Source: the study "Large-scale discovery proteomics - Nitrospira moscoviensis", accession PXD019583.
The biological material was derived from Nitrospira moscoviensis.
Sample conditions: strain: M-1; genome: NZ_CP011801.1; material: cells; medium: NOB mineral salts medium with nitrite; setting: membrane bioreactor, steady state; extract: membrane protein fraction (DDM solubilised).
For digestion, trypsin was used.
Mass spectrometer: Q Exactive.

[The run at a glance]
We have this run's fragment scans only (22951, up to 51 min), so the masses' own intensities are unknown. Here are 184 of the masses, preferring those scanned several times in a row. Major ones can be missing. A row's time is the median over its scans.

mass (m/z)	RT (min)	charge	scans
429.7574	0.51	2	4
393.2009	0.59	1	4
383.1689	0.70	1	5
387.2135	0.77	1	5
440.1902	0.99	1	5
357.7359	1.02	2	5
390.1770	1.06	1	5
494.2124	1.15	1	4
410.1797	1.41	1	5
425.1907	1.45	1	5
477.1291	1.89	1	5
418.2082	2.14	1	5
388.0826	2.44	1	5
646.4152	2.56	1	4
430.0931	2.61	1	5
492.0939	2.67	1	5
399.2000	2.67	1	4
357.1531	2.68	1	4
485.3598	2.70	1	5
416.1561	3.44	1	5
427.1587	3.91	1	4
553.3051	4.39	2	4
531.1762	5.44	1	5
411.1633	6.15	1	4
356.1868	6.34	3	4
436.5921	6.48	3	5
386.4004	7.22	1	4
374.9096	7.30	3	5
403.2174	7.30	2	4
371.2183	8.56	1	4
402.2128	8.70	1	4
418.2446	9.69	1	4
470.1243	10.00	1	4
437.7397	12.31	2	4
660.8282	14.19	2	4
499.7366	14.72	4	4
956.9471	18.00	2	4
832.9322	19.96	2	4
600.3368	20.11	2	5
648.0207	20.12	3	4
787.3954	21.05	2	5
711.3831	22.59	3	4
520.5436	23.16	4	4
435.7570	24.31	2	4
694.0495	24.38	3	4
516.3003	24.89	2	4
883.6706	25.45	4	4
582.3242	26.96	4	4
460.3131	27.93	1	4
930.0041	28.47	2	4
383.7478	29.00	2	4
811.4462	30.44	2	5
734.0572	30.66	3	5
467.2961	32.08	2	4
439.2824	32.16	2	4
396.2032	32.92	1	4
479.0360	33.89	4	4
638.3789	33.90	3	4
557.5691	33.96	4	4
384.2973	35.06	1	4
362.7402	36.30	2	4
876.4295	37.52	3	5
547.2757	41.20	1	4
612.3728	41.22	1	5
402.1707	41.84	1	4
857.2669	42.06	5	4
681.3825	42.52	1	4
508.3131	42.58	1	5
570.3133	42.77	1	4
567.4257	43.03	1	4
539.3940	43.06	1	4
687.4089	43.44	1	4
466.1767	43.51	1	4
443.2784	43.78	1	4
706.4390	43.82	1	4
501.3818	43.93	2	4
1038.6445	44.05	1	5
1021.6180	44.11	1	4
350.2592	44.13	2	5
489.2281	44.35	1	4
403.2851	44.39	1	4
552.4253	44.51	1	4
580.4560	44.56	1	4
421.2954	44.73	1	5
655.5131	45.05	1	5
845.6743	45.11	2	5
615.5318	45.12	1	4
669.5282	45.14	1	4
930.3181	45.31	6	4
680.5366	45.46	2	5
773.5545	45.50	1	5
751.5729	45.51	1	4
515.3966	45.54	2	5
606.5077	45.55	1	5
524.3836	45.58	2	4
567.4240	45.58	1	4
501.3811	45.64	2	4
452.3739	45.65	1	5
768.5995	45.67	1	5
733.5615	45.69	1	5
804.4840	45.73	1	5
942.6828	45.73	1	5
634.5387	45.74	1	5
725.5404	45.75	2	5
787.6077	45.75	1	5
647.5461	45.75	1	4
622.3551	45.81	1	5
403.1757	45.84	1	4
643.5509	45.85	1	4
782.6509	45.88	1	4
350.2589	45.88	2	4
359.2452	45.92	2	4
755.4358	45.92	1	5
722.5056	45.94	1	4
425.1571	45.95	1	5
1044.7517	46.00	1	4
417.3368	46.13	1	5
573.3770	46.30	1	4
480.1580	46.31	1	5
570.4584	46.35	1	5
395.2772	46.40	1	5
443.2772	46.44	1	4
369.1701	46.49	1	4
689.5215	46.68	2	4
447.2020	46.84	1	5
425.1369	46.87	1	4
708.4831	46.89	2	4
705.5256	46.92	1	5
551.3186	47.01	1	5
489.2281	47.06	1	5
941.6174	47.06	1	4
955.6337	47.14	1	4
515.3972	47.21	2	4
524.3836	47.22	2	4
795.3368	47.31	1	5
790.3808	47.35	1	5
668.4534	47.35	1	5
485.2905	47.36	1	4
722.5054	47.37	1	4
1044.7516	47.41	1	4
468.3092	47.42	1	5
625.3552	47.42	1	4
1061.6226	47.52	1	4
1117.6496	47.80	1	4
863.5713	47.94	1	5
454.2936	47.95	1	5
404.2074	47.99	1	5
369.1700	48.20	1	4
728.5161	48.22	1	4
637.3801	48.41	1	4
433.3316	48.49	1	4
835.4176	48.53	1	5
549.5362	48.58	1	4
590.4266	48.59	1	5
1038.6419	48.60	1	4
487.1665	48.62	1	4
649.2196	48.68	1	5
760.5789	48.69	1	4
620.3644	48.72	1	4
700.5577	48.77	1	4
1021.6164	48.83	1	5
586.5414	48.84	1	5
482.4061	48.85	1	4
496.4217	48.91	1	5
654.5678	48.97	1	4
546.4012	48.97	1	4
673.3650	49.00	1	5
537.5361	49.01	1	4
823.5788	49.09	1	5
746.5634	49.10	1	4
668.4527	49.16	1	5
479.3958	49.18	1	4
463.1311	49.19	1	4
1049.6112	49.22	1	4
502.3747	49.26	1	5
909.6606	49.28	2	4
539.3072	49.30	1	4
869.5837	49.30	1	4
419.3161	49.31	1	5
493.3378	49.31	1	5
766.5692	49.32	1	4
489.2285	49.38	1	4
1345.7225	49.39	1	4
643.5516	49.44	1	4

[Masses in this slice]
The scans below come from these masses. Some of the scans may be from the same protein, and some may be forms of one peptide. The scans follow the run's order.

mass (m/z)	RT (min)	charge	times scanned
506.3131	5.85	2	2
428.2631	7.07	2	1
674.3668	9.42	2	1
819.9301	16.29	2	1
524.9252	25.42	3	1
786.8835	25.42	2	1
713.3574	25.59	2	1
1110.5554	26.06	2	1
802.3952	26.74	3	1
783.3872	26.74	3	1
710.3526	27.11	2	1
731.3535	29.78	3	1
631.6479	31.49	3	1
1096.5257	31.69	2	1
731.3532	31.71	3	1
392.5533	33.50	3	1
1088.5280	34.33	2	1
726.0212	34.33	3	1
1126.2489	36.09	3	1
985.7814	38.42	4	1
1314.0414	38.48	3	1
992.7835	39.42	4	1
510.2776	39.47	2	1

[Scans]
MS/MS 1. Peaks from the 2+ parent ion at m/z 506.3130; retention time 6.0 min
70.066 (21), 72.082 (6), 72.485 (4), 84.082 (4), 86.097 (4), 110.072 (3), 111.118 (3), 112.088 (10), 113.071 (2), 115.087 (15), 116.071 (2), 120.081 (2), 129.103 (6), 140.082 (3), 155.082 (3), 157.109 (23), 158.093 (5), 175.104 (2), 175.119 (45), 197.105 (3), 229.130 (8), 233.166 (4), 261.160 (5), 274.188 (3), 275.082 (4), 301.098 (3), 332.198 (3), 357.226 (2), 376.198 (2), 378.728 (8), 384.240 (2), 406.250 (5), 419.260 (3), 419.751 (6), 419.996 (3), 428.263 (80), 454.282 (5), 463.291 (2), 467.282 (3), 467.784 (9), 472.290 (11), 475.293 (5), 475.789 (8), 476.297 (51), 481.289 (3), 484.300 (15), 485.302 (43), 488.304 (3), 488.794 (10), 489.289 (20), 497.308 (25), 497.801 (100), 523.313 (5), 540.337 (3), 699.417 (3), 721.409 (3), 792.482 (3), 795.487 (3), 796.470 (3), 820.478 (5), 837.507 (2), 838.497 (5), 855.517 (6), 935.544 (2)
Best hit: RGIGRPTVR
Probability: 98%
From: Putative Vitamin B12 transporter BtuB (NITMOv2_1830, A0A0K2GBC1)
Ion assignments: 497.801 is parent-NH3²⁺, 428.263 is y8²⁺, 175.119 is y1, 497.308 is parent-H2O²⁺, 157.109 is y1-H2O, 70.066 is imm. P, 472.290 is y4, 112.088 is imm. R-NH3, 855.517 is y8, 72.082 is imm. V, 419.751 is y8-NH3²⁺, 838.497 is y8-NH3, 158.093 is y1-NH3, 523.313 is b5-NH3, 820.478 is b8-NH3, 454.282 is y4-H2O, 86.097 is imm. L/I, 197.105 is b2-NH3, 540.337 is b5, 274.188 is y2, 419.260 is b8²⁺, 721.409 is b7-NH3, 384.240 is b4, 357.226 is y3-H2O, 837.507 is b8

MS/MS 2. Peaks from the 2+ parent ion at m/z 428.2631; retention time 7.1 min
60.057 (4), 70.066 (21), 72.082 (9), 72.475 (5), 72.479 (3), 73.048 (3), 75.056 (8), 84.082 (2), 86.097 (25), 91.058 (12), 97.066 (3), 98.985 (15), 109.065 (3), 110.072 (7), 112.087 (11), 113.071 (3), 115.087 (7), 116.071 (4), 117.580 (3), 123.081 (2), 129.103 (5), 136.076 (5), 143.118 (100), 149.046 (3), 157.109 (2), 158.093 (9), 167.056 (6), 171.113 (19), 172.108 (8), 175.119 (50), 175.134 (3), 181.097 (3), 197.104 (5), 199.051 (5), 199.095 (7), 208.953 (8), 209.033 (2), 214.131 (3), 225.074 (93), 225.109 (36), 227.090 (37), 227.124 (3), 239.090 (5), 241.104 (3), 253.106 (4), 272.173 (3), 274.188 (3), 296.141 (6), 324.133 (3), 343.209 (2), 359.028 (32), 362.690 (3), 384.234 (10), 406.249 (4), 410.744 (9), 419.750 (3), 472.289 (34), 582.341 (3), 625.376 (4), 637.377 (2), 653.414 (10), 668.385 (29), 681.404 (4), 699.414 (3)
Compared with scan 1, this peptide measures about 156.10 Da lighter. Shared peaks include that scan's y1, y2 and y4. Moved by the same mass: scan 1's b5 to 384.234 (b4 here), b8 to 681.404 (b7 here).
Best hit: GIGRPTVR
Probability: 90%
From: Putative Vitamin B12 transporter BtuB (NITMOv2_1830, A0A0K2GBC1)
Ion assignments: 143.118 is a2, 175.119 is y1, 472.289 is y4, 668.385 is y6-NH3, 86.097 is imm. L/I, 70.066 is imm. P, 171.113 is b2, 112.087 is imm. R-NH3, 384.234 is b4, 653.414 is a7, 72.082 is imm. V, 158.093 is y1-NH3, 681.404 is b7, 419.750 is parent-NH3²⁺, 214.131 is internal GR, 582.341 is b6, 274.188 is y2, 157.109 is y1-H2O, 343.209 is y6²⁺

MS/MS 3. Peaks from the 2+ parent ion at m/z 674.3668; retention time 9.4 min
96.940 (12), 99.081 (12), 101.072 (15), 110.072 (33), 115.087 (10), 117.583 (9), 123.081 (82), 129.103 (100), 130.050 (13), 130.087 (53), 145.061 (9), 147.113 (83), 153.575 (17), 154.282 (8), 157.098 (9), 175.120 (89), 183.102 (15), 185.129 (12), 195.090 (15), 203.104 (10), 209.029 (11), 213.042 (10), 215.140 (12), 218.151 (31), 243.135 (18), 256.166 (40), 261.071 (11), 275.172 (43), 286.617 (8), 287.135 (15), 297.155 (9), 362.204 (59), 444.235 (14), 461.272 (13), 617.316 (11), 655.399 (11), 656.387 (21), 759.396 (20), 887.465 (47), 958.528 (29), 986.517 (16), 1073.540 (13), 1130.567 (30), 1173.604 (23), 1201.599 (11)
Best hit: TTLRESAQVSGAK
Probability: 99%
From: Putative Vitamin B12 transporter BtuB (NITMOv2_1830, A0A0K2GBC1)
Ion assignments: 129.103 is y1-H2O, 147.113 is y1, 362.204 is y4, 130.087 is y1-NH3, 887.465 is b8, 275.172 is y3, 218.151 is y2, 1130.567 is b11, 958.528 is a9, 759.396 is b7, 986.517 is b9, 101.072 is imm. Q, 287.135 is internal SAQ, 444.235 is b8²⁺, 461.272 is y5, 1073.540 is b10, 1201.599 is b12, 203.104 is b2

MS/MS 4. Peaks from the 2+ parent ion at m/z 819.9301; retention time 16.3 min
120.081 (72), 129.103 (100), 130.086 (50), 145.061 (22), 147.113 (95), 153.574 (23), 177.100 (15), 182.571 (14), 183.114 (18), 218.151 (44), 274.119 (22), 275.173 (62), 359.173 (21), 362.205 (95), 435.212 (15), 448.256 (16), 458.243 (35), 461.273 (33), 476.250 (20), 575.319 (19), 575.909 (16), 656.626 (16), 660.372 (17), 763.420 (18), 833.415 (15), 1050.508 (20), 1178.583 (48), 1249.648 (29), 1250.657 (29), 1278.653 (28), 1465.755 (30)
Relative to scan 3, the neutral mass is about 291.13 Da heavier. Recurring here: that scan's y1, y2, y3, y4 and y5. Shifted by that mass: scan 3's b8 to 1178.583 (b11 here).
Best hit: GSFTTLRESAQVSGAK
Probability: 99%
From: Putative Vitamin B12 transporter BtuB (NITMOv2_1830, A0A0K2GBC1)
Ion assignments: 129.103 is y1-H2O, 147.113 is y1, 362.205 is y4, 120.081 is imm. F, 275.173 is y3, 130.086 is y1-NH3, 1178.583 is b11, 218.151 is y2, 461.273 is y5, 145.061 is b2, 274.119 is b3-H2O, 763.420 is b7, 660.372 is y7

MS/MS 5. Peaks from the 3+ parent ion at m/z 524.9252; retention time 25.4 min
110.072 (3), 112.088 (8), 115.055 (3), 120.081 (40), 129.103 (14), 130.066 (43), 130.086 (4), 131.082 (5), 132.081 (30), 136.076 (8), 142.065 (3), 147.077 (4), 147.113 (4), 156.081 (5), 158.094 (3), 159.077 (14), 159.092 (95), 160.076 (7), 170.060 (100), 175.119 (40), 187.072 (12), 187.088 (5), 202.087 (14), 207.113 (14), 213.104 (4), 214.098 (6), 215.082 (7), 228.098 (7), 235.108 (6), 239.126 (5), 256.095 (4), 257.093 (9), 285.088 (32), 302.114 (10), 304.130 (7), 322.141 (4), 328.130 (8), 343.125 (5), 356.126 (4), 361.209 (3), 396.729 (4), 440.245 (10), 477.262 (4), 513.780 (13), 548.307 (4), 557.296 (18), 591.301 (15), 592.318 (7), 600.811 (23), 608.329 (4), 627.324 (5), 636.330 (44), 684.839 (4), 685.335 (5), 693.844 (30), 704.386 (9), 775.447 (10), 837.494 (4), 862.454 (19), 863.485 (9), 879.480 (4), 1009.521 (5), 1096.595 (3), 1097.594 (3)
Best hit: WDASSFSAINYRR
Probability: 99%
From: Putative Vitamin B12 transporter BtuB (NITMOv2_1830, A0A0K2GBC1)
Ion assignments: 159.092 is imm. W, 636.330 is y11²⁺, 120.081 is imm. F, 175.119 is y1, 693.844 is y12²⁺, 600.811 is y10²⁺, 862.454 is y7-NH3, 557.296 is y9²⁺, 591.301 is y4-NH3, 159.077 is internal AS, 207.113 is internal SF-CO, 513.780 is y8²⁺, 187.072 is internal DA, 440.245 is y7²⁺, 302.114 is b2, 704.386 is y5-NH3, 112.088 is imm. R-NH3, 136.076 is imm. Y, 304.130 is internal SSF-H2O, 235.108 is internal SF, 627.324 is y11-H2O²⁺, 131.082 is internal AS-CO, 1009.521 is y8-NH3, 685.335 is y12-NH3²⁺, 477.262 is y3-NH3, 608.329 is y4, 396.729 is y6²⁺, 879.480 is y7, 684.839 is y12-H2O²⁺, 322.141 is internal SSF, 158.094 is y1-NH3, 361.209 is y5²⁺

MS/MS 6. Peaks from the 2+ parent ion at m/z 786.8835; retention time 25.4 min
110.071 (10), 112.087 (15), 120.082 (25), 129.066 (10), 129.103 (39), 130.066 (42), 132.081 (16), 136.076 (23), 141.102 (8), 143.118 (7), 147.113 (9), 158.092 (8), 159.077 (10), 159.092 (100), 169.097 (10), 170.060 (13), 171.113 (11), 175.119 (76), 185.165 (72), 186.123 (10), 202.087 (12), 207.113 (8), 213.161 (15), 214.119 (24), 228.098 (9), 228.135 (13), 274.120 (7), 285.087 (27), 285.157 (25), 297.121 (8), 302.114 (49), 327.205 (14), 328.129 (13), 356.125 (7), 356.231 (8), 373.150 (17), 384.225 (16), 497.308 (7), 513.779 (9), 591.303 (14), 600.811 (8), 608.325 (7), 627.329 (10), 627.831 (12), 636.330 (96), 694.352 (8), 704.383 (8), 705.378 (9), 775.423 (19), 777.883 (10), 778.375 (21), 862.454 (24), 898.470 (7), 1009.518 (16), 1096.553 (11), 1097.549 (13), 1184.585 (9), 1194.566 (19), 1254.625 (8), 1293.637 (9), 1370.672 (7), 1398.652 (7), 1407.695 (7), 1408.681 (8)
The same neutral mass as scan 5, in a different charge state and at about the same time. Recurring here: that scan's b2, y1, y4, y8²⁺, y10²⁺ and y11²⁺.
Best hit: WDASSFSAINYRR
Probability: 90%
From: Putative Vitamin B12 transporter BtuB (NITMOv2_1830, A0A0K2GBC1)
Ion assignments: 159.092 is imm. W, 636.330 is y11²⁺, 175.119 is y1, 302.114 is b2, 120.082 is imm. F, 862.454 is y7-NH3, 136.076 is imm. Y, 778.375 is parent-NH3²⁺, 775.423 is y6-NH3, 373.150 is b3, 1009.518 is y8-NH3, 112.087 is imm. R-NH3, 591.303 is y4-NH3, 228.135 is internal IN, 1097.549 is y9-NH3+i, 627.831 is y11-H2O²⁺+i, 1096.553 is y9-NH3, 777.883 is parent-H2O²⁺, 627.329 is y11-H2O²⁺, 159.077 is internal AS, 513.779 is y8²⁺, 1254.625 is y11-NH3, 600.811 is y10²⁺, 704.383 is y5-NH3, 158.092 is y1-NH3, 1398.652 is b12, 274.120 is a2, 608.325 is y4

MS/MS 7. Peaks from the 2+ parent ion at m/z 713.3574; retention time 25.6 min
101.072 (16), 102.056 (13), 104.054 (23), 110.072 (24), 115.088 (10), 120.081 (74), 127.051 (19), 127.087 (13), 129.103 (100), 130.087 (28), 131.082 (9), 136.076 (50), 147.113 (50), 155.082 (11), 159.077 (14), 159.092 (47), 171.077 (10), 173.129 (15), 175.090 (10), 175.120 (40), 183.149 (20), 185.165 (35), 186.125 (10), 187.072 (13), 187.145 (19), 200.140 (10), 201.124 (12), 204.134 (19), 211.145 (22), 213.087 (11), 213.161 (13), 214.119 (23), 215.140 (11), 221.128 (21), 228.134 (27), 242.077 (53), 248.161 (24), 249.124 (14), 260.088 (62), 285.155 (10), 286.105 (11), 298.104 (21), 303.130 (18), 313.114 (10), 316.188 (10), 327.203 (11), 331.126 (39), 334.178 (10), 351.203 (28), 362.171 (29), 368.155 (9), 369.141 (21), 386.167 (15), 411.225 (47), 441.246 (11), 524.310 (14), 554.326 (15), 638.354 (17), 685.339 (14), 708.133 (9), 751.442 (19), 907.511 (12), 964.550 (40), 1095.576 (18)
Best hit: GSDAMGGVINIYTK
Probability: 99%
From: Putative Vitamin B12 transporter BtuB (NITMOv2_1830, A0A0K2GBC1)
Ion assignments: 129.103 is y1-H2O, 260.088 is b3, 242.077 is b3-H2O, 136.076 is imm. Y, 147.113 is y1, 411.225 is y3, 964.550 is y9, 331.126 is b4, 130.087 is y1-NH3, 248.161 is y2, 104.054 is imm. M, 214.119 is internal GGV, 127.051 is b2-H2O, 751.442 is y6, 303.130 is a4, 638.354 is y5, 524.310 is y4, 327.203 is internal VIN, 313.114 is b4-H2O

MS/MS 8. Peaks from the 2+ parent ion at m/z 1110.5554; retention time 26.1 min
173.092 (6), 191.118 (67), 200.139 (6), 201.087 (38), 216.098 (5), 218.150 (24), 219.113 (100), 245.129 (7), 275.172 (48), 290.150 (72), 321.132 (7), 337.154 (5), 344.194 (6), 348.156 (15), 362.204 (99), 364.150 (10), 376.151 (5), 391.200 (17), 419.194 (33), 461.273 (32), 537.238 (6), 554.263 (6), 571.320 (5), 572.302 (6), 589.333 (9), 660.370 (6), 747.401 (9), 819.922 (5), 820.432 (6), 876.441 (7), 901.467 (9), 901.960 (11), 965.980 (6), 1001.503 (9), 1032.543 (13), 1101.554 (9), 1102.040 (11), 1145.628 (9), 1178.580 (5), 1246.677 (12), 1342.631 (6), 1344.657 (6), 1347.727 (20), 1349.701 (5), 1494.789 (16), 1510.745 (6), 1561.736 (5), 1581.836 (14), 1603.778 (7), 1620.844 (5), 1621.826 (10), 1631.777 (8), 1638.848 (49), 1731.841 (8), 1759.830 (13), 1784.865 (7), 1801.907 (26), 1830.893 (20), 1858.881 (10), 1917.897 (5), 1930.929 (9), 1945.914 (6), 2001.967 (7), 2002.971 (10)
Compared with scan 4, this peptide measures about 581.25 Da heavier. Shared peaks include that scan's y2, y3, y4, y5 and y7. Shifted by that mass: scan 4's b7 to 1344.657 (b12 here), b11 to 1759.830 (b16 here).
Best hit: AFAEYGSFTTLRESAQVSGAK
Probability: 99%
From: Putative Vitamin B12 transporter BtuB (NITMOv2_1830, A0A0K2GBC1)
Ion assignments: 219.113 is b2, 362.204 is y4, 290.150 is b3, 191.118 is a2, 1638.848 is y16, 275.172 is y3, 201.087 is internal AE, 419.194 is b4, 461.273 is y5, 1801.907 is y17, 218.150 is y2, 1347.727 is y13, 1830.893 is a17, 391.200 is a4, 1494.789 is y14, 348.156 is internal FAE, 1581.836 is y15, 1032.543 is y10, 1759.830 is b16, 1246.677 is y12, 1102.040 is parent-NH3²⁺, 1621.826 is y16-NH3, 1858.881 is b17, 2002.971 is b19, 364.150 is internal AEY, 589.333 is y6, 747.401 is y8, 1101.554 is parent-H2O²⁺, 1001.503 is y19²⁺, 1145.628 is y11, 901.467 is y17²⁺, 1731.841 is a16, 1631.777 is b15, 1784.865 is y17-NH3, 2001.967 is y19, 876.441 is y9, 1603.778 is a15, 660.370 is y7, 965.980 is y18²⁺, 572.302 is y6-NH3, 1945.914 is b18, 1344.657 is b12, 344.194 is y4-H2O, 173.092 is internal AE-CO, 200.139 is y2-H2O, 216.098 is internal SGA, 1620.844 is y16-H2O, 819.922 is y16²⁺, 571.320 is y6-H2O

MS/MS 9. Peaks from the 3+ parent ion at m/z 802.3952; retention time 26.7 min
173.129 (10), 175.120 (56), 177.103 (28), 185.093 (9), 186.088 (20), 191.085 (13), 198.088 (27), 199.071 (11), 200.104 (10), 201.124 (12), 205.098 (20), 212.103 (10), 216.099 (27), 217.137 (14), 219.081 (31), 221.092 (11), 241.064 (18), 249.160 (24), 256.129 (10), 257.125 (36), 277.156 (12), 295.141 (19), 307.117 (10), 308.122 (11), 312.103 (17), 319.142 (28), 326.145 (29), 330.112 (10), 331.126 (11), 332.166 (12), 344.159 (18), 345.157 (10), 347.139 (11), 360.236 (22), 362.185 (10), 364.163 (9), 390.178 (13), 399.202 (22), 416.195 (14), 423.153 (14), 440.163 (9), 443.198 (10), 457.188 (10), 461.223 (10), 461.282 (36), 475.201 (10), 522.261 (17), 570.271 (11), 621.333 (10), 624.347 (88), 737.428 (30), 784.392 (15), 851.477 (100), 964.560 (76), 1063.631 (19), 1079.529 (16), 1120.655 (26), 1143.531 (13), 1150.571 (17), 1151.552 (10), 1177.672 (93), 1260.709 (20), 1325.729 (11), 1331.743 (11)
Best hit: GAQSMLYGSDAM[Oxidation]GGVINIYTK[Carbamidomethyl]R
Probability: 90%
From: Putative Vitamin B12 transporter BtuB (NITMOv2_1830, A0A0K2GBC1)
Ion assignments: 851.477 is y6, 1177.672 is y10, 624.347 is y4, 964.560 is y7, 175.120 is y1, 257.125 is b3, 461.282 is y3, 219.081 is internal SM, 737.428 is y5, 326.145 is b4-H2O, 198.088 is internal QS-H2O, 216.099 is internal QS, 1120.655 is y9, 249.160 is internal LY-CO, 360.236 is y2, 1260.709 is y11-CH4SO, 1063.631 is y8, 344.159 is b4, 423.153 is internal YGSD, 191.085 is internal SM-CO, 332.166 is internal SML, 277.156 is internal LY, 1331.743 is y12-CH4SO, 331.126 is internal GSDA, 308.122 is internal YGS, 347.139 is internal QSM, 221.092 is internal YG, 570.271 is b6-H2O, 200.104 is internal AQ, 475.201 is b5, 457.188 is b5-H2O

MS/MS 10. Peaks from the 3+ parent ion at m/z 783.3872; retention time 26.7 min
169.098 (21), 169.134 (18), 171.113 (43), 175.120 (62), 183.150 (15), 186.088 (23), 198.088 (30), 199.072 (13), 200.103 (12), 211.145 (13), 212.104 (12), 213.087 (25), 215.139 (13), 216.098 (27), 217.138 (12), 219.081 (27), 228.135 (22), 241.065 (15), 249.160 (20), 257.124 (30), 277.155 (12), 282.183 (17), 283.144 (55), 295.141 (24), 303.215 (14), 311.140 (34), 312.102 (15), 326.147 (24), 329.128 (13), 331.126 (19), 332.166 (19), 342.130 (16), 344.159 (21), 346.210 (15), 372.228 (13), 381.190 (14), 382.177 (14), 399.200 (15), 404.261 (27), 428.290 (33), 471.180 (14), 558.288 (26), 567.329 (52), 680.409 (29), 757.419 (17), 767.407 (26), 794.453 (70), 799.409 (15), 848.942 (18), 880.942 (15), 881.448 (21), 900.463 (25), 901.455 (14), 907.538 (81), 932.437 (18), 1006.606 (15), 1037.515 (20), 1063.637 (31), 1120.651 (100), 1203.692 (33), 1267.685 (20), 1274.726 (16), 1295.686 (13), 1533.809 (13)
Relative to scan 9, the neutral mass is about 57.02 Da lighter. The peaks in common include scan 9's b3, b4 and y1. Shifted by that mass: scan 9's y2 to 303.215, y3 to 404.261, y4 to 567.329, y5 to 680.409, y6 to 794.453.
Best hit: GAQSMLYGSDAM[Oxidation]GGVINIYTKR
Probability: 99%
From: Putative Vitamin B12 transporter BtuB (NITMOv2_1830, A0A0K2GBC1)
Ion assignments: 1120.651 is y10, 907.538 is y7, 794.453 is y6, 175.120 is y1, 567.329 is y4, 1203.692 is y11-CH4SO, 1063.637 is y9, 257.124 is b3, 680.409 is y5, 404.261 is y3, 767.407 is y15-CH4SO²⁺, 326.147 is b4-H2O, 344.159 is b4, 881.448 is y16²⁺+i, 1037.515 is y19-H2O²⁺, 1267.685 is y11, 332.166 is internal SML, 331.126 is internal GSDA, 848.942 is y16-CH4SO²⁺, 1274.726 is y12-CH4SO, 799.409 is y15²⁺, 1006.606 is y8, 880.942 is y16²⁺, 303.215 is y2, 1533.809 is y15-CH4SO

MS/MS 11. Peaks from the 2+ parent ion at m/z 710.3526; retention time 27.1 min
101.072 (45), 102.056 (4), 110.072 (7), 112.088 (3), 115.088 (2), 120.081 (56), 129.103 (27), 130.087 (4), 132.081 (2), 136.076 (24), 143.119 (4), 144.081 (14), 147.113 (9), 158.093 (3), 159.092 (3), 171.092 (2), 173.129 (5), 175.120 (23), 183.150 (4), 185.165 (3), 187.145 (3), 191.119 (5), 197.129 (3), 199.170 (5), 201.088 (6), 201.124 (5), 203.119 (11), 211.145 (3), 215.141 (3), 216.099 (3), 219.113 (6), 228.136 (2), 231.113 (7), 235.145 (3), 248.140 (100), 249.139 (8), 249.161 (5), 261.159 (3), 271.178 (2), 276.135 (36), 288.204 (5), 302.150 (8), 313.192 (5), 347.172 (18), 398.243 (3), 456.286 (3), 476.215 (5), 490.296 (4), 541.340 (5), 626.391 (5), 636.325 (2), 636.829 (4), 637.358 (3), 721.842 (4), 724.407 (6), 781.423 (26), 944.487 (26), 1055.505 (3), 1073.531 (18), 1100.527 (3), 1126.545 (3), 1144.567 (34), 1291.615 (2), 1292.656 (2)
Best hit: [Carbamidomethyl]-AFAEYGSFTTLR
Probability: 70%
Next best: another sequence or form, probability 30%
From: Putative Vitamin B12 transporter BtuB (NITMOv2_1830, A0A0K2GBC1), if the peptide is right
Ion assignments: 248.140 is a2, 120.081 is imm. F, 101.072 is a1, 276.135 is b2, 1144.567 is y10, 944.487 is y8, 781.423 is y7, 136.076 is imm. Y, 175.120 is y1, 347.172 is b3, 1073.531 is y9, 219.113 is internal FA, 201.088 is internal AE, 724.407 is y6, 191.119 is internal FA-CO, 476.215 is b4, 288.204 is y2, 102.056 is imm. E, 490.296 is y4, 158.093 is y1-NH3, 112.088 is imm. R-NH3, 187.145 is internal TL-CO, 215.141 is internal TL, 197.129 is internal TL-H2O, 271.178 is y2-NH3

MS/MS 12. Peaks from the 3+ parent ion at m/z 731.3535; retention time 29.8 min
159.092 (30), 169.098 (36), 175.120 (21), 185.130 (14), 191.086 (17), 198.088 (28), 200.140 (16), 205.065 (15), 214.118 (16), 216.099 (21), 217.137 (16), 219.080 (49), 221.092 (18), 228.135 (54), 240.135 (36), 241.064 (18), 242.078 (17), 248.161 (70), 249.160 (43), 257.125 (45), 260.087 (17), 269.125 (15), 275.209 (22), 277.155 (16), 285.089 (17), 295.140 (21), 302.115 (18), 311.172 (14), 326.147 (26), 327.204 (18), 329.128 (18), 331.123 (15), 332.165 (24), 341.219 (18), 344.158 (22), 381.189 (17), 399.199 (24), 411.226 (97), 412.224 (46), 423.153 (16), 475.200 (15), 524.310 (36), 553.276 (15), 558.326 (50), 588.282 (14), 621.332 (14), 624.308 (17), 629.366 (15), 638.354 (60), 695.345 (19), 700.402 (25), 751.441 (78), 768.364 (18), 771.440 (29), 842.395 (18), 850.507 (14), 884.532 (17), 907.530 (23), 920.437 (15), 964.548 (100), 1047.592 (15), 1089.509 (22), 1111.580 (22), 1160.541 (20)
Against scan 10, the neutral mass is about 156.10 Da lighter. The peaks in common include scan 10's b3 and b4. Moved by the same mass: that scan's y3 to 248.161 (y2 here), y4 to 411.226 (y3 here), y5 to 524.310 (y4 here), y6 to 638.354 (y5 here), y7 to 751.441 (y6 here).
Best hit: GAQSMLYGSDAM[Oxidation]GGVINIYTK
Probability: 99%
From: Putative Vitamin B12 transporter BtuB (NITMOv2_1830, A0A0K2GBC1)
Ion assignments: 964.548 is y9, 411.226 is y3, 751.441 is y6, 248.161 is y2, 638.354 is y5, 257.125 is b3, 524.310 is y4, 326.147 is b4-H2O, 332.165 is internal SML, 907.530 is y8, 344.158 is b4, 1111.580 is y10, 327.204 is internal VIN, 341.219 is internal INI, 260.087 is internal GSD, 242.078 is internal GSD-H2O, 423.153 is internal YGSD, 214.118 is internal GGV, 1047.592 is y10-CH4SO, 475.200 is b5, 311.172 is y5-NH3²⁺, 588.282 is b6, 850.507 is y7, 621.332 is y5-NH3

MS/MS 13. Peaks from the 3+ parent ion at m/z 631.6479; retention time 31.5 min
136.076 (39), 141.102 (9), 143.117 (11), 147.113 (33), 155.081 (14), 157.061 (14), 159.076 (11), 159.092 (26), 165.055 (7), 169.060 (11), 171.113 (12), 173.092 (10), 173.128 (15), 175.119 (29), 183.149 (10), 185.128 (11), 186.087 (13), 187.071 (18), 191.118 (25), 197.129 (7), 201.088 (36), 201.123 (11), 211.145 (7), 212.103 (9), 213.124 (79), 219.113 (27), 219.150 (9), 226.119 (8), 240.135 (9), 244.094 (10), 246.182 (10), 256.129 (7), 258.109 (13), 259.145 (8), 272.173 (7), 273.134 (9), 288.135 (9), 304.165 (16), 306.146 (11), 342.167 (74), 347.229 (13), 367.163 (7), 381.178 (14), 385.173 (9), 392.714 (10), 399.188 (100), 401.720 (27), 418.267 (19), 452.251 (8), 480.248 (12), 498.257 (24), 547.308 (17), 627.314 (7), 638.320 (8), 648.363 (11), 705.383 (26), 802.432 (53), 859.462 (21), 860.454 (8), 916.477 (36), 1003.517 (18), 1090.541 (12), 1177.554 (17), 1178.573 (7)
Best hit: [Formyl]-LAEGVFASSSGGPGTEATVK
Probability: 85%
Next best: another sequence or form, probability 15%
From: Putative Vitamin B12 transporter BtuB (NITMOv2_1830, A0A0K2GBC1)
Ion assignments: 399.188 is b4, 213.124 is b2, 342.167 is b3, 802.432 is y8, 201.088 is internal AE, 916.477 is y10, 147.113 is y1, 401.720 is y8²⁺, 219.113 is internal FA, 705.383 is y7, 191.118 is internal FA-CO, 498.257 is b5, 859.462 is y9, 418.267 is y4, 187.071 is internal EG, 1003.517 is y11, 547.308 is y5, 304.165 is internal GVF, 381.178 is b4-H2O, 155.081 is internal GP, 258.109 is internal AEG, 347.229 is y3, 480.248 is b5-H2O, 1090.541 is y12, 306.146 is internal FAS, 648.363 is y6, 201.123 is y4-NH3²⁺, 169.060 is internal EG-H2O, 159.076 is internal AS, 185.128 is a2, 173.092 is internal AT, 246.182 is y2, 392.714 is y8-H2O²⁺, 288.135 is internal FAS-H2O, 212.103 is internal GGP, 385.173 is internal PGTE, 627.314 is b6-H2O, 256.129 is internal PGT

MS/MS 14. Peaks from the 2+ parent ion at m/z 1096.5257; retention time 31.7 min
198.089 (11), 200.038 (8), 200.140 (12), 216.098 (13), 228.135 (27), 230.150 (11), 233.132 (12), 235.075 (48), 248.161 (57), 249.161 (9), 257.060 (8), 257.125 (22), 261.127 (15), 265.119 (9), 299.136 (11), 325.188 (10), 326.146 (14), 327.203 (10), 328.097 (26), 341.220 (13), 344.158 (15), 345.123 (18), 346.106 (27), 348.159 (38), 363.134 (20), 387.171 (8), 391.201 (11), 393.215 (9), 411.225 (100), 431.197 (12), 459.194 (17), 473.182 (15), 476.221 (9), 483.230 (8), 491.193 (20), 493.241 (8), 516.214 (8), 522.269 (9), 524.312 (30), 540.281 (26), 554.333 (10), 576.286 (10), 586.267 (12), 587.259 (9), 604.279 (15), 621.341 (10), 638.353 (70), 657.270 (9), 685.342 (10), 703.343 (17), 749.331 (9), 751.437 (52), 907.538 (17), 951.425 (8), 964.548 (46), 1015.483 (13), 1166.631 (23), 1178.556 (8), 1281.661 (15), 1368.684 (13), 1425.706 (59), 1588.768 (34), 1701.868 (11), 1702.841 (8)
The same neutral mass as scan 12, in a different charge state, but 2 min later. A modification may sit on another residue here, which would move the fragments between the two sites. Shared peaks include that scan's b4, y2, y3, y4, y5, y6, y8 and y9.
Best hit: GAQSM[Oxidation]LYGSDAMGGVINIYTK
Probability: 99%
From: Putative Vitamin B12 transporter BtuB (NITMOv2_1830, A0A0K2GBC1)
Ion assignments: 411.225 is y3, 638.353 is y5, 1425.706 is y14, 248.161 is y2, 751.437 is y6, 235.075 is internal SM[Oxidation], 964.548 is y9, 348.159 is internal SM[Oxidation]L, 1588.768 is y15, 524.312 is y4, 228.135 is internal IN, 540.281 is b6-CH4SO, 1166.631 is y11, 257.125 is b3, 491.193 is b5, 363.134 is internal QSM[Oxidation], 345.123 is internal QSM[Oxidation]-H2O, 907.538 is y8, 703.343 is b7-CH4SO, 261.127 is internal M[Oxidation]L, 344.158 is b4, 604.279 is b6, 1281.661 is y12, 473.182 is b5-H2O, 326.146 is b4-H2O, 341.220 is internal INI, 216.098 is internal QS, 1368.684 is y13, 200.140 is internal IN-CO, 233.132 is internal M[Oxidation]L-CO, 586.267 is b6-H2O, 230.150 is y2-H2O, 1701.868 is y16, 198.089 is internal QS-H2O, 391.201 is internal NIY, 327.203 is internal VIN, 576.286 is a6, 393.215 is y3-H2O, 476.221 is internal QSM[Oxidation]L, 587.259 is b6-NH3, 265.119 is internal YT, 749.331 is b7-H2O

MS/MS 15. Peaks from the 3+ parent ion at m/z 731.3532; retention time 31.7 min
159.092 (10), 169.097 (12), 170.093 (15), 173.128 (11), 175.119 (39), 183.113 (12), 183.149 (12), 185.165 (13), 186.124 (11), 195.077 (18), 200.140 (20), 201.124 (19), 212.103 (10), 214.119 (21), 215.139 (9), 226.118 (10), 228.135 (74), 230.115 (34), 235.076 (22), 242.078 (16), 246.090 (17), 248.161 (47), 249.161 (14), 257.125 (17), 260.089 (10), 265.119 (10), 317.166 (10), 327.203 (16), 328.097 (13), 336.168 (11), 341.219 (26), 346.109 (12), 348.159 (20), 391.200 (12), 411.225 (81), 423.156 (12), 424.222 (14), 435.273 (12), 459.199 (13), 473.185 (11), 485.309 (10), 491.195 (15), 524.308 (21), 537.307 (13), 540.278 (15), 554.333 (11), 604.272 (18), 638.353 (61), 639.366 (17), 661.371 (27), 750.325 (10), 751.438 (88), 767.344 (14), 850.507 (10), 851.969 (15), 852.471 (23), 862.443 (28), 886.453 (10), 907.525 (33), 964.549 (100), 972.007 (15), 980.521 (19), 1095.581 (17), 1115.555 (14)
The same precursor as scan 12, but 2 min later. A modification may sit on another residue here, which would move the fragments between the two sites. The peaks in common include that scan's y2, y3, y4, y5, y6, y7, y8 and y9.
Best hit: GAQSM[Oxidation]LYGSDAMGGVINIYTK
Probability: 99%
From: Putative Vitamin B12 transporter BtuB (NITMOv2_1830, A0A0K2GBC1)
Ion assignments: 964.549 is y9, 751.438 is y6, 411.225 is y3, 638.353 is y5, 248.161 is y2, 907.525 is y8, 341.219 is internal INI, 524.308 is y4, 214.119 is internal GGV, 348.159 is internal SM[Oxidation]L, 604.272 is b6, 1095.581 is y10, 246.090 is internal MGG, 257.125 is b3, 242.078 is internal GSD-H2O, 327.203 is internal VIN, 491.195 is b5, 540.278 is b6-CH4SO, 767.344 is b7, 391.200 is internal NIY, 423.156 is internal YGSD, 473.185 is b5-H2O, 850.507 is y7, 260.089 is internal GSD, 750.325 is b7-NH3

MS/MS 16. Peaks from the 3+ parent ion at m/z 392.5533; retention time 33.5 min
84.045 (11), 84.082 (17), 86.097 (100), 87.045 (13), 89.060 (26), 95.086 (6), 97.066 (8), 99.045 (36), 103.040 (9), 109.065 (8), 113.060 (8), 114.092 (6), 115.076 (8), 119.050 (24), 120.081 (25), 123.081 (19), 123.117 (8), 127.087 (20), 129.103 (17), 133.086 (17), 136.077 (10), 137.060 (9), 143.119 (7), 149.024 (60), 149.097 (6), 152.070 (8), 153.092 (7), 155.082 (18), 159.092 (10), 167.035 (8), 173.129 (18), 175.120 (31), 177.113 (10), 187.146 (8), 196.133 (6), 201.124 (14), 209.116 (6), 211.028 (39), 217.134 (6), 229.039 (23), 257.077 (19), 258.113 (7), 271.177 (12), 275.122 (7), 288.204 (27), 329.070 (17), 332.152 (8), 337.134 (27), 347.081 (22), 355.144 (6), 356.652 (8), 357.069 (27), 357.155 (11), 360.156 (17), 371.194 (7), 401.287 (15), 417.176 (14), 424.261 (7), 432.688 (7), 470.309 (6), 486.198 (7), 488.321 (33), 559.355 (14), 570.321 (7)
Best hit: GPFDLSASLLR
Probability: 99%
From: Putative Vitamin B12 transporter BtuB (NITMOv2_1830, A0A0K2GBC1)
Ion assignments: 86.097 is imm. L/I, 488.321 is y4, 175.120 is y1, 288.204 is y2, 120.081 is imm. F, 127.087 is a2, 155.082 is b2, 360.156 is internal PFD, 401.287 is y3, 417.176 is b4, 559.355 is y5, 271.177 is y2-NH3, 470.309 is y4-H2O

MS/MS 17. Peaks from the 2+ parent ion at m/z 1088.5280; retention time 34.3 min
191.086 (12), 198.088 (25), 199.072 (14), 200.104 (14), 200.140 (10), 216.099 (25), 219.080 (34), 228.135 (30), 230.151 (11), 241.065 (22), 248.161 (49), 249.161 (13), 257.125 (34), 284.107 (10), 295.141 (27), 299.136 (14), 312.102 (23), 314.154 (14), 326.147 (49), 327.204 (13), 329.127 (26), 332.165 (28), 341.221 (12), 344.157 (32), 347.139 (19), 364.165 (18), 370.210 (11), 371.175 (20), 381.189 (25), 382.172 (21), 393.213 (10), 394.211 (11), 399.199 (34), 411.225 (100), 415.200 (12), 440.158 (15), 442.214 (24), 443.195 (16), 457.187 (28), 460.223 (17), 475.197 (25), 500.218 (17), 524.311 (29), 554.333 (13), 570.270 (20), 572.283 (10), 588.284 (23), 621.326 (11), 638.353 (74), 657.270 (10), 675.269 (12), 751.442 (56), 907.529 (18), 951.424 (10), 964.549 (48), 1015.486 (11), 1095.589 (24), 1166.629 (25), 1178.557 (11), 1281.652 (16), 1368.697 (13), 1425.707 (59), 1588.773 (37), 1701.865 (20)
Relative to scan 14, this peptide measures about 16.00 Da lighter. The peaks in common include that scan's y8, y9, y11, y12, y13, y14, y15 and y16. Shifted by that mass: that scan's b5 to 475.197, b6 to 588.284.
Best hit: GAQSMLYGSDAMGGVINIYTK
Probability: 99%
From: Putative Vitamin B12 transporter BtuB (NITMOv2_1830, A0A0K2GBC1)
Ion assignments: 411.225 is y3, 638.353 is y5, 1425.707 is y14, 751.442 is y6, 248.161 is y2, 326.147 is b4-H2O, 964.549 is y9, 1588.773 is y15, 219.080 is internal SM, 257.125 is b3, 344.157 is b4, 228.135 is internal IN, 524.311 is y4, 332.165 is internal SML, 457.187 is b5-H2O, 329.127 is internal QSM-H2O, 1166.629 is y11, 216.099 is internal QS, 198.088 is internal QS-H2O, 475.197 is b5, 1095.589 is y10, 588.284 is b6, 570.270 is b6-H2O, 1701.865 is y16, 347.139 is internal QSM, 907.529 is y8, 460.223 is internal QSML, 1281.652 is y12, 314.154 is internal SML-H2O, 200.104 is internal AQ, 1368.697 is y13, 327.204 is internal VIN, 191.086 is internal SM-CO, 341.221 is internal INI, 1015.486 is y19-H2O²⁺, 621.326 is y5-NH3, 230.151 is y2-H2O, 393.213 is y3-H2O, 200.140 is internal IN-CO

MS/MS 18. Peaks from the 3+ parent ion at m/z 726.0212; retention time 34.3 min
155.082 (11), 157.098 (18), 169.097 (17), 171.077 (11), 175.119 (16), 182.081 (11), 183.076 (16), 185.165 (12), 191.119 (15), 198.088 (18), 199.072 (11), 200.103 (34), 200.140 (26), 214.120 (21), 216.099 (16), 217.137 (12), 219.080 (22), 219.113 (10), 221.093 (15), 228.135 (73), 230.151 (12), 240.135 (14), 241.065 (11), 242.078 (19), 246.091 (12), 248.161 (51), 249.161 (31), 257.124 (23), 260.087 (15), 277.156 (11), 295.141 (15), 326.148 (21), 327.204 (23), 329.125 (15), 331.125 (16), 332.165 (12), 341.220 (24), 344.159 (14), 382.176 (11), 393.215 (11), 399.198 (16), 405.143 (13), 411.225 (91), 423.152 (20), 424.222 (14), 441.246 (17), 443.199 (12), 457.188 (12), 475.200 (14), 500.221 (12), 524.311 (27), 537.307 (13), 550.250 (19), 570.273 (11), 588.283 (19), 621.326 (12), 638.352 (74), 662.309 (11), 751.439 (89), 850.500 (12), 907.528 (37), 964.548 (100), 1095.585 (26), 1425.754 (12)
The same neutral mass as scan 17, at another charge and at about the same time. Shared peaks include that scan's y2, y3, y4, y5, y6, y8, y9 and y10.
Best hit: GAQSMLYGSDAMGGVINIYTK
Probability: 99%
From: Putative Vitamin B12 transporter BtuB (NITMOv2_1830, A0A0K2GBC1)
Ion assignments: 964.548 is y9, 411.225 is y3, 751.439 is y6, 638.352 is y5, 228.135 is internal IN, 248.161 is y2, 907.528 is y8, 200.103 is internal AQ, 249.161 is internal LY-CO, 524.311 is y4, 200.140 is internal IN-CO, 1095.585 is y10, 341.220 is internal INI, 257.124 is b3, 327.204 is internal VIN, 219.080 is internal SM, 214.120 is internal GGV, 326.148 is b4-H2O, 423.152 is internal YGSD, 588.283 is b6, 242.078 is internal GSD-H2O, 198.088 is internal QS-H2O, 157.098 is internal GV, 331.125 is internal GSDA, 216.099 is internal QS, 221.093 is internal YG, 260.087 is internal GSD, 475.200 is b5, 344.159 is b4, 405.143 is internal SDAM, 332.165 is internal SML, 230.151 is y2-H2O, 621.326 is y5-NH3, 457.188 is b5-H2O, 246.091 is internal MGG, 850.500 is y7, 570.273 is b6-H2O, 277.156 is internal LY, 393.215 is y3-H2O

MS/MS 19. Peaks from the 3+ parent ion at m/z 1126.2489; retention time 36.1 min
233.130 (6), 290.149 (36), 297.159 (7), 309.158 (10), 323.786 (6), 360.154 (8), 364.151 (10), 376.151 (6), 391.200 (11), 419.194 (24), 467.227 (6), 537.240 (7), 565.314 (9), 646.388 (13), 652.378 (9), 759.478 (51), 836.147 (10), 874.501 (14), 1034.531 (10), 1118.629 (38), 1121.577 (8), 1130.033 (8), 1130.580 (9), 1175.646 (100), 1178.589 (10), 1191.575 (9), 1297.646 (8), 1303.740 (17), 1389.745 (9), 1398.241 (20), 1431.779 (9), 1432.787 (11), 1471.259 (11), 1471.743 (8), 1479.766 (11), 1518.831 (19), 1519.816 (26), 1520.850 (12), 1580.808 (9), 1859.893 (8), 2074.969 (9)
Relative to scan 8, this peptide measures about 1156.63 Da heavier. Recurring here: that scan's b3 and b4. Shifted by that mass, divided by the ion's charge: that scan's y3 to 1431.779 (y14 here), y4 to 1518.831 (y15 here), y16²⁺ to 1398.241 (y27²⁺ here), y17²⁺ to 1479.766 (y28²⁺ here).
Best hit: AFAEYGSFTTLRESAQVSGAKGPFDLSASLLR
Probability: 90%
From: Putative Vitamin B12 transporter BtuB (NITMOv2_1830, A0A0K2GBC1)
Ion assignments: 1175.646 is y11, 759.478 is y7, 1118.629 is y10, 290.149 is b3, 419.194 is b4, 1398.241 is y27²⁺, 1518.831 is y15, 1303.740 is y12, 874.501 is y8, 646.388 is y6, 391.200 is a4, 1479.766 is y28²⁺, 1471.259 is y28-NH3²⁺, 1432.787 is y14+i, 364.151 is internal AEY, 1178.589 is b23²⁺, 1389.745 is y27-NH3²⁺, 652.378 is y12²⁺, 1431.779 is y14, 360.154 is internal PFD

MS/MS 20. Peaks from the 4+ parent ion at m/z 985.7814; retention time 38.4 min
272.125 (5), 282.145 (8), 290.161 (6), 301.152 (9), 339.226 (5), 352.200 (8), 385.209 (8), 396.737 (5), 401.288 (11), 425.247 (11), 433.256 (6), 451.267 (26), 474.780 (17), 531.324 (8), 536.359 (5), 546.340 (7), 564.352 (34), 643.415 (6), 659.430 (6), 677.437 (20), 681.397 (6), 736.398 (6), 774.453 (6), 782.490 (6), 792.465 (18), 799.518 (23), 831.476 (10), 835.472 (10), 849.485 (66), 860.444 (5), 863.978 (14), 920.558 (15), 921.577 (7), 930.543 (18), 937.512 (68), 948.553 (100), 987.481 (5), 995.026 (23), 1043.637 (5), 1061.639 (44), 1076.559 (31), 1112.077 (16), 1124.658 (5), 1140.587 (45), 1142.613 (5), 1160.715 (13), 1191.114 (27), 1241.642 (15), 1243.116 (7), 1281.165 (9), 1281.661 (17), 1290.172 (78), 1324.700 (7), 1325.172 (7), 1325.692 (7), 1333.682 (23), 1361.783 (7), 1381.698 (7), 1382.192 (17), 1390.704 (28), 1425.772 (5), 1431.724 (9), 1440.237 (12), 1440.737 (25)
Best hit: HTLVLIDGVIVNSPTTGAYDFGNLTAENIDRIEILR
Probability: 99%
From: Putative Vitamin B12 transporter BtuB (NITMOv2_1830, A0A0K2GBC1)
Ion assignments: 948.553 is b9, 1290.172 is y23²⁺, 937.512 is y16²⁺, 849.485 is b8, 1140.587 is y20²⁺, 1061.639 is b10, 564.352 is b5, 1076.559 is y18²⁺, 1390.704 is y25²⁺, 1191.114 is y21²⁺, 451.267 is b4, 1440.737 is y26²⁺+i, 799.518 is y6, 1333.682 is y24²⁺, 995.026 is y17²⁺, 677.437 is b6, 930.543 is b9-H2O, 792.465 is b7, 1382.192 is y25-NH3²⁺, 1281.661 is y23-NH3²⁺, 474.780 is b9²⁺, 1112.077 is y19²⁺, 1241.642 is y22²⁺, 920.558 is a9, 863.978 is y15²⁺, 1160.715 is b11, 1440.237 is y26²⁺, 425.247 is b8²⁺, 401.288 is y3, 831.476 is b8-H2O, 835.472 is y14²⁺, 301.152 is internal VNS, 1431.724 is y26-NH3²⁺, 1281.165 is y23-H2O²⁺, 352.200 is b3, 531.324 is b10²⁺, 385.209 is internal IDGV, 1381.698 is y25-H2O²⁺, 1325.172 is y24-NH3²⁺, 546.340 is b5-H2O, 1361.783 is b13, 659.430 is b6-H2O, 681.397 is b13²⁺, 643.415 is y5, 774.453 is b7-H2O, 782.490 is y6-NH3, 433.256 is b4-H2O, 272.125 is internal DGV, 536.359 is a5, 1043.637 is b10-H2O, 396.737 is b7²⁺, 1425.772 is y12-NH3, 339.226 is b6²⁺, 860.444 is y23³⁺

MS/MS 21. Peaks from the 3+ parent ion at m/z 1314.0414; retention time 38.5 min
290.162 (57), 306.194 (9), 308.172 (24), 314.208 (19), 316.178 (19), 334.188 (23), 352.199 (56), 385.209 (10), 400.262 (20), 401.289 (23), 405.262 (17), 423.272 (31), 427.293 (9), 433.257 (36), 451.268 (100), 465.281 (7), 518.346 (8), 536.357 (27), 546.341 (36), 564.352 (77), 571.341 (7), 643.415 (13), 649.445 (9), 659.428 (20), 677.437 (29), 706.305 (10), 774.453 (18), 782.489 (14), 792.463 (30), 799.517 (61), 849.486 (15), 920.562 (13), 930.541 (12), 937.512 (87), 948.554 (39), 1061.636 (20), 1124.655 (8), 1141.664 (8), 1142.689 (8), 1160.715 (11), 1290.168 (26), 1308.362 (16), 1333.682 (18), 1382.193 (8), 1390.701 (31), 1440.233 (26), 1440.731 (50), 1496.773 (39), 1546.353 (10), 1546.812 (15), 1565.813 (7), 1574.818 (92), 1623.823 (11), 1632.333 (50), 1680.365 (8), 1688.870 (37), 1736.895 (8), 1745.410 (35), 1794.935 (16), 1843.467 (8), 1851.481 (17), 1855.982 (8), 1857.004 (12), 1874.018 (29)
Same neutral mass as scan 20, in a different charge state and at about the same time. The peaks in common include that scan's y3, y5, y6, y16²⁺, y23²⁺, y24²⁺, y25²⁺ and y26²⁺.
Best hit: HTLVLIDGVIVNSPTTGAYDFGNLTAENIDRIEILR
Probability: 90%
From: Putative Vitamin B12 transporter BtuB (NITMOv2_1830, A0A0K2GBC1)
Ion assignments: 451.268 is b4, 1574.818 is y29²⁺, 937.512 is y16²⁺, 564.352 is b5, 799.517 is y6, 352.199 is b3, 1440.731 is y26²⁺+i, 1632.333 is y30²⁺, 1496.773 is y27²⁺, 948.554 is b9, 1688.870 is y31²⁺, 546.341 is b5-H2O, 433.257 is b4-H2O, 1745.410 is y32²⁺, 1390.701 is y25²⁺, 423.272 is a4, 792.463 is b7, 677.437 is b6, 1874.018 is y16, 536.357 is a5, 1440.233 is y26²⁺, 1290.168 is y23²⁺, 334.188 is b3-H2O, 401.289 is y3, 659.428 is b6-H2O, 400.262 is y6²⁺, 1061.636 is b10, 314.208 is internal TLV, 1333.682 is y24²⁺, 774.453 is b7-H2O, 1851.481 is y34²⁺, 1308.362 is parent-NH3³⁺, 849.486 is b8, 782.489 is y6-NH3, 920.562 is a9, 643.415 is y5, 1857.004 is y16-NH3, 930.541 is b9-H2O, 1160.715 is b11, 1623.823 is y30-NH3²⁺, 385.209 is internal IDGV, 649.445 is a6, 427.293 is internal TLVL, 1382.193 is y25-NH3²⁺, 1142.689 is b11-H2O, 1736.895 is y32-NH3²⁺, 1680.365 is y31-NH3²⁺, 1124.655 is y9-NH3, 1141.664 is y9, 1565.813 is y29-H2O²⁺, 571.341 is y9²⁺

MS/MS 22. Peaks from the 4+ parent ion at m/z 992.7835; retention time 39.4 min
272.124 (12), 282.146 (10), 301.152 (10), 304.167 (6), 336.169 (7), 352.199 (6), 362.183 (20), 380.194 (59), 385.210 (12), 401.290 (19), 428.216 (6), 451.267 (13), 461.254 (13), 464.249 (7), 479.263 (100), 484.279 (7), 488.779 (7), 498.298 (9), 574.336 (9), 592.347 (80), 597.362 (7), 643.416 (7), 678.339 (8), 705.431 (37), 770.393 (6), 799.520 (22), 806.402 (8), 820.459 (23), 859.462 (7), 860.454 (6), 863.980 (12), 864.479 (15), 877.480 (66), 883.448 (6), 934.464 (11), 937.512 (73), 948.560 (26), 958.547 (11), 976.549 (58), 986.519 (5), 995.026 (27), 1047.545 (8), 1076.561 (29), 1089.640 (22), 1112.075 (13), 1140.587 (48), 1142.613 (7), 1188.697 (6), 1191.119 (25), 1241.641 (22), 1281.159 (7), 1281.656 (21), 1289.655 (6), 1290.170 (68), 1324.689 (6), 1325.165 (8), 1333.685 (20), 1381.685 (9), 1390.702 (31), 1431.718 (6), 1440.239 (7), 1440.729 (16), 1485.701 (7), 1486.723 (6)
Compared with scan 21, this peptide measures about 28.00 Da heavier. Recurring here: scan 21's y3, y5, y6, y16²⁺, y23²⁺, y24²⁺, y25²⁺ and y26²⁺. Moved by the same mass: scan 21's b3 to 380.194, b4 to 479.263, b5 to 592.347, b6 to 705.431, b7 to 820.459.
Best hit: [Formyl]-HTLVLIDGVIVNSPTTGAYDFGNLTAENIDRIEILR
Probability: 85%
Next best: another sequence or form, probability 15%
From: Putative Vitamin B12 transporter BtuB (NITMOv2_1830, A0A0K2GBC1)
Ion assignments: 479.263 is b4, 592.347 is b5, 937.512 is y16²⁺, 1290.170 is y23²⁺, 877.480 is b8, 380.194 is b3, 976.549 is b9, 1140.587 is y20²⁺, 705.431 is b6, 1390.702 is y25²⁺, 1076.561 is y18²⁺, 995.026 is y17²⁺, 948.560 is a9, 1191.119 is y21²⁺, 820.459 is b7, 799.520 is y6, 1089.640 is b10, 1241.641 is y22²⁺, 1281.656 is y23-NH3²⁺, 362.183 is b3-H2O, 1333.685 is y24²⁺, 401.290 is y3, 1440.729 is y26²⁺+i, 864.479 is b17-H2O²⁺, 461.254 is b4-H2O, 451.267 is a4, 1112.075 is y19²⁺, 272.124 is internal DGV, 385.210 is internal IDGV, 863.980 is y15²⁺, 958.547 is b9-H2O, 301.152 is internal VNS, 1381.685 is y25-H2O²⁺, 574.336 is b5-H2O, 1325.165 is y24-NH3²⁺, 488.779 is b9²⁺, 859.462 is b8-H2O, 643.416 is y5, 1281.159 is y23-H2O²⁺, 1440.239 is y26²⁺, 860.454 is y23³⁺, 1324.689 is y24-H2O²⁺, 428.216 is internal AENI, 1188.697 is b11, 1431.718 is y26-NH3²⁺, 352.199 is a3, 986.519 is y17-NH3²⁺

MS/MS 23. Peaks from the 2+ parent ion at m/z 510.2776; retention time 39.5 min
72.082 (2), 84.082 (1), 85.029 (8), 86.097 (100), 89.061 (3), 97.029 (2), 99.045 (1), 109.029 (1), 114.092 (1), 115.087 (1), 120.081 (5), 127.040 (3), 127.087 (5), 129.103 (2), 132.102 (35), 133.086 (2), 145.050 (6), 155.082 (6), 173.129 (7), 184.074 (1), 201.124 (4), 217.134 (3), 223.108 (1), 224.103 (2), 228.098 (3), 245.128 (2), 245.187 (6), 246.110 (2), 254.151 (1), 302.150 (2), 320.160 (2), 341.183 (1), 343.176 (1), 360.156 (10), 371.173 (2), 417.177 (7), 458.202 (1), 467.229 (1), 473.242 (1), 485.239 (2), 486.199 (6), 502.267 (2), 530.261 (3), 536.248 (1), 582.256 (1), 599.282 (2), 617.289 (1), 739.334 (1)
Compared with scan 16, the neutral mass is about 156.10 Da lighter. Shared peaks include scan 16's b2 and b4. Shifted by that mass: that scan's y2 to 132.102 (y1 here), y3 to 245.187 (y2 here).
Best hit: GPFDLSASLL
Probability: 99%
From: Putative Vitamin B12 transporter BtuB (NITMOv2_1830, A0A0K2GBC1)
Ion assignments: 86.097 is imm. L/I, 132.102 is y1, 360.156 is internal PFD, 417.177 is b4, 173.129 is internal LS-CO, 245.187 is y2, 155.082 is b2, 127.087 is a2, 120.081 is imm. F, 201.124 is internal LS, 217.134 is internal PF-CO, 530.261 is b5, 228.098 is internal SAS-H2O, 302.150 is b3, 599.282 is b6-H2O, 246.110 is internal SAS, 245.128 is internal PF, 502.267 is a5, 617.289 is b6, 473.242 is internal PFDL, 114.092 is y1-H2O

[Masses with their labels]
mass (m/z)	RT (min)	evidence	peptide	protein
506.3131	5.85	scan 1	RGIGRPTVR	Putative Vitamin B12 transporter BtuB (A0A0K2GBC1)
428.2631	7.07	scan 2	GIGRPTVR	Putative Vitamin B12 transporter BtuB (A0A0K2GBC1)
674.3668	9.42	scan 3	TTLRESAQVSGAK	Putative Vitamin B12 transporter BtuB (A0A0K2GBC1)
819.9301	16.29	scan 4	GSFTTLRESAQVSGAK	Putative Vitamin B12 transporter BtuB (A0A0K2GBC1)
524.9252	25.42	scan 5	WDASSFSAINYRR	Putative Vitamin B12 transporter BtuB (A0A0K2GBC1)
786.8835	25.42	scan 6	WDASSFSAINYRR	Putative Vitamin B12 transporter BtuB (A0A0K2GBC1)
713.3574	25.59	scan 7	GSDAMGGVINIYTK	Putative Vitamin B12 transporter BtuB (A0A0K2GBC1)
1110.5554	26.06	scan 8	AFAEYGSFTTLRESAQVSGAK	Putative Vitamin B12 transporter BtuB (A0A0K2GBC1)
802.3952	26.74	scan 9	GAQSMLYGSDAM[Oxidation]GGVINIYTK[Carbamidomethyl]R	Putative Vitamin B12 transporter BtuB (A0A0K2GBC1)
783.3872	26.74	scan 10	GAQSMLYGSDAM[Oxidation]GGVINIYTKR	Putative Vitamin B12 transporter BtuB (A0A0K2GBC1)
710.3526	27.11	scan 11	[Carbamidomethyl]-AFAEYGSFTTLR (uncertain)	Putative Vitamin B12 transporter BtuB (A0A0K2GBC1), if the peptide is right
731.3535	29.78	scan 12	GAQSMLYGSDAM[Oxidation]GGVINIYTK	Putative Vitamin B12 transporter BtuB (A0A0K2GBC1)
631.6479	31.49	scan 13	[Formyl]-LAEGVFASSSGGPGTEATVK	Putative Vitamin B12 transporter BtuB (A0A0K2GBC1)
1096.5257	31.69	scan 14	GAQSM[Oxidation]LYGSDAMGGVINIYTK	Putative Vitamin B12 transporter BtuB (A0A0K2GBC1)
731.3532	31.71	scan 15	GAQSM[Oxidation]LYGSDAMGGVINIYTK	Putative Vitamin B12 transporter BtuB (A0A0K2GBC1)
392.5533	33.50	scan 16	GPFDLSASLLR	Putative Vitamin B12 transporter BtuB (A0A0K2GBC1)
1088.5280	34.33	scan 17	GAQSMLYGSDAMGGVINIYTK	Putative Vitamin B12 transporter BtuB (A0A0K2GBC1)
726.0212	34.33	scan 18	GAQSMLYGSDAMGGVINIYTK	Putative Vitamin B12 transporter BtuB (A0A0K2GBC1)
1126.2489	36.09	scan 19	AFAEYGSFTTLRESAQVSGAKGPFDLSASLLR	Putative Vitamin B12 transporter BtuB (A0A0K2GBC1)
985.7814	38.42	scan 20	HTLVLIDGVIVNSPTTGAYDFGNLTAENIDRIEILR	Putative Vitamin B12 transporter BtuB (A0A0K2GBC1)
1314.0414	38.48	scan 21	HTLVLIDGVIVNSPTTGAYDFGNLTAENIDRIEILR	Putative Vitamin B12 transporter BtuB (A0A0K2GBC1)
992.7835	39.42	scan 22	[Formyl]-HTLVLIDGVIVNSPTTGAYDFGNLTAENIDRIEILR	Putative Vitamin B12 transporter BtuB (A0A0K2GBC1)
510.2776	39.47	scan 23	GPFDLSASLL	Putative Vitamin B12 transporter BtuB (A0A0K2GBC1)

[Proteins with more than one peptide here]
- Scans 1, 2, 3, 4, 5, 6, 7, 8, 9, 10, 12, 13, 14, 15, 16, 17, 18, 19, 20, 21, 22 and 23: 14 peptides of Putative Vitamin B12 transporter BtuB (NITMOv2_1830, A0A0K2GBC1). These scans cover residues 84-103 and 111-221 of its 674 residues. Scan 11 may belong here too.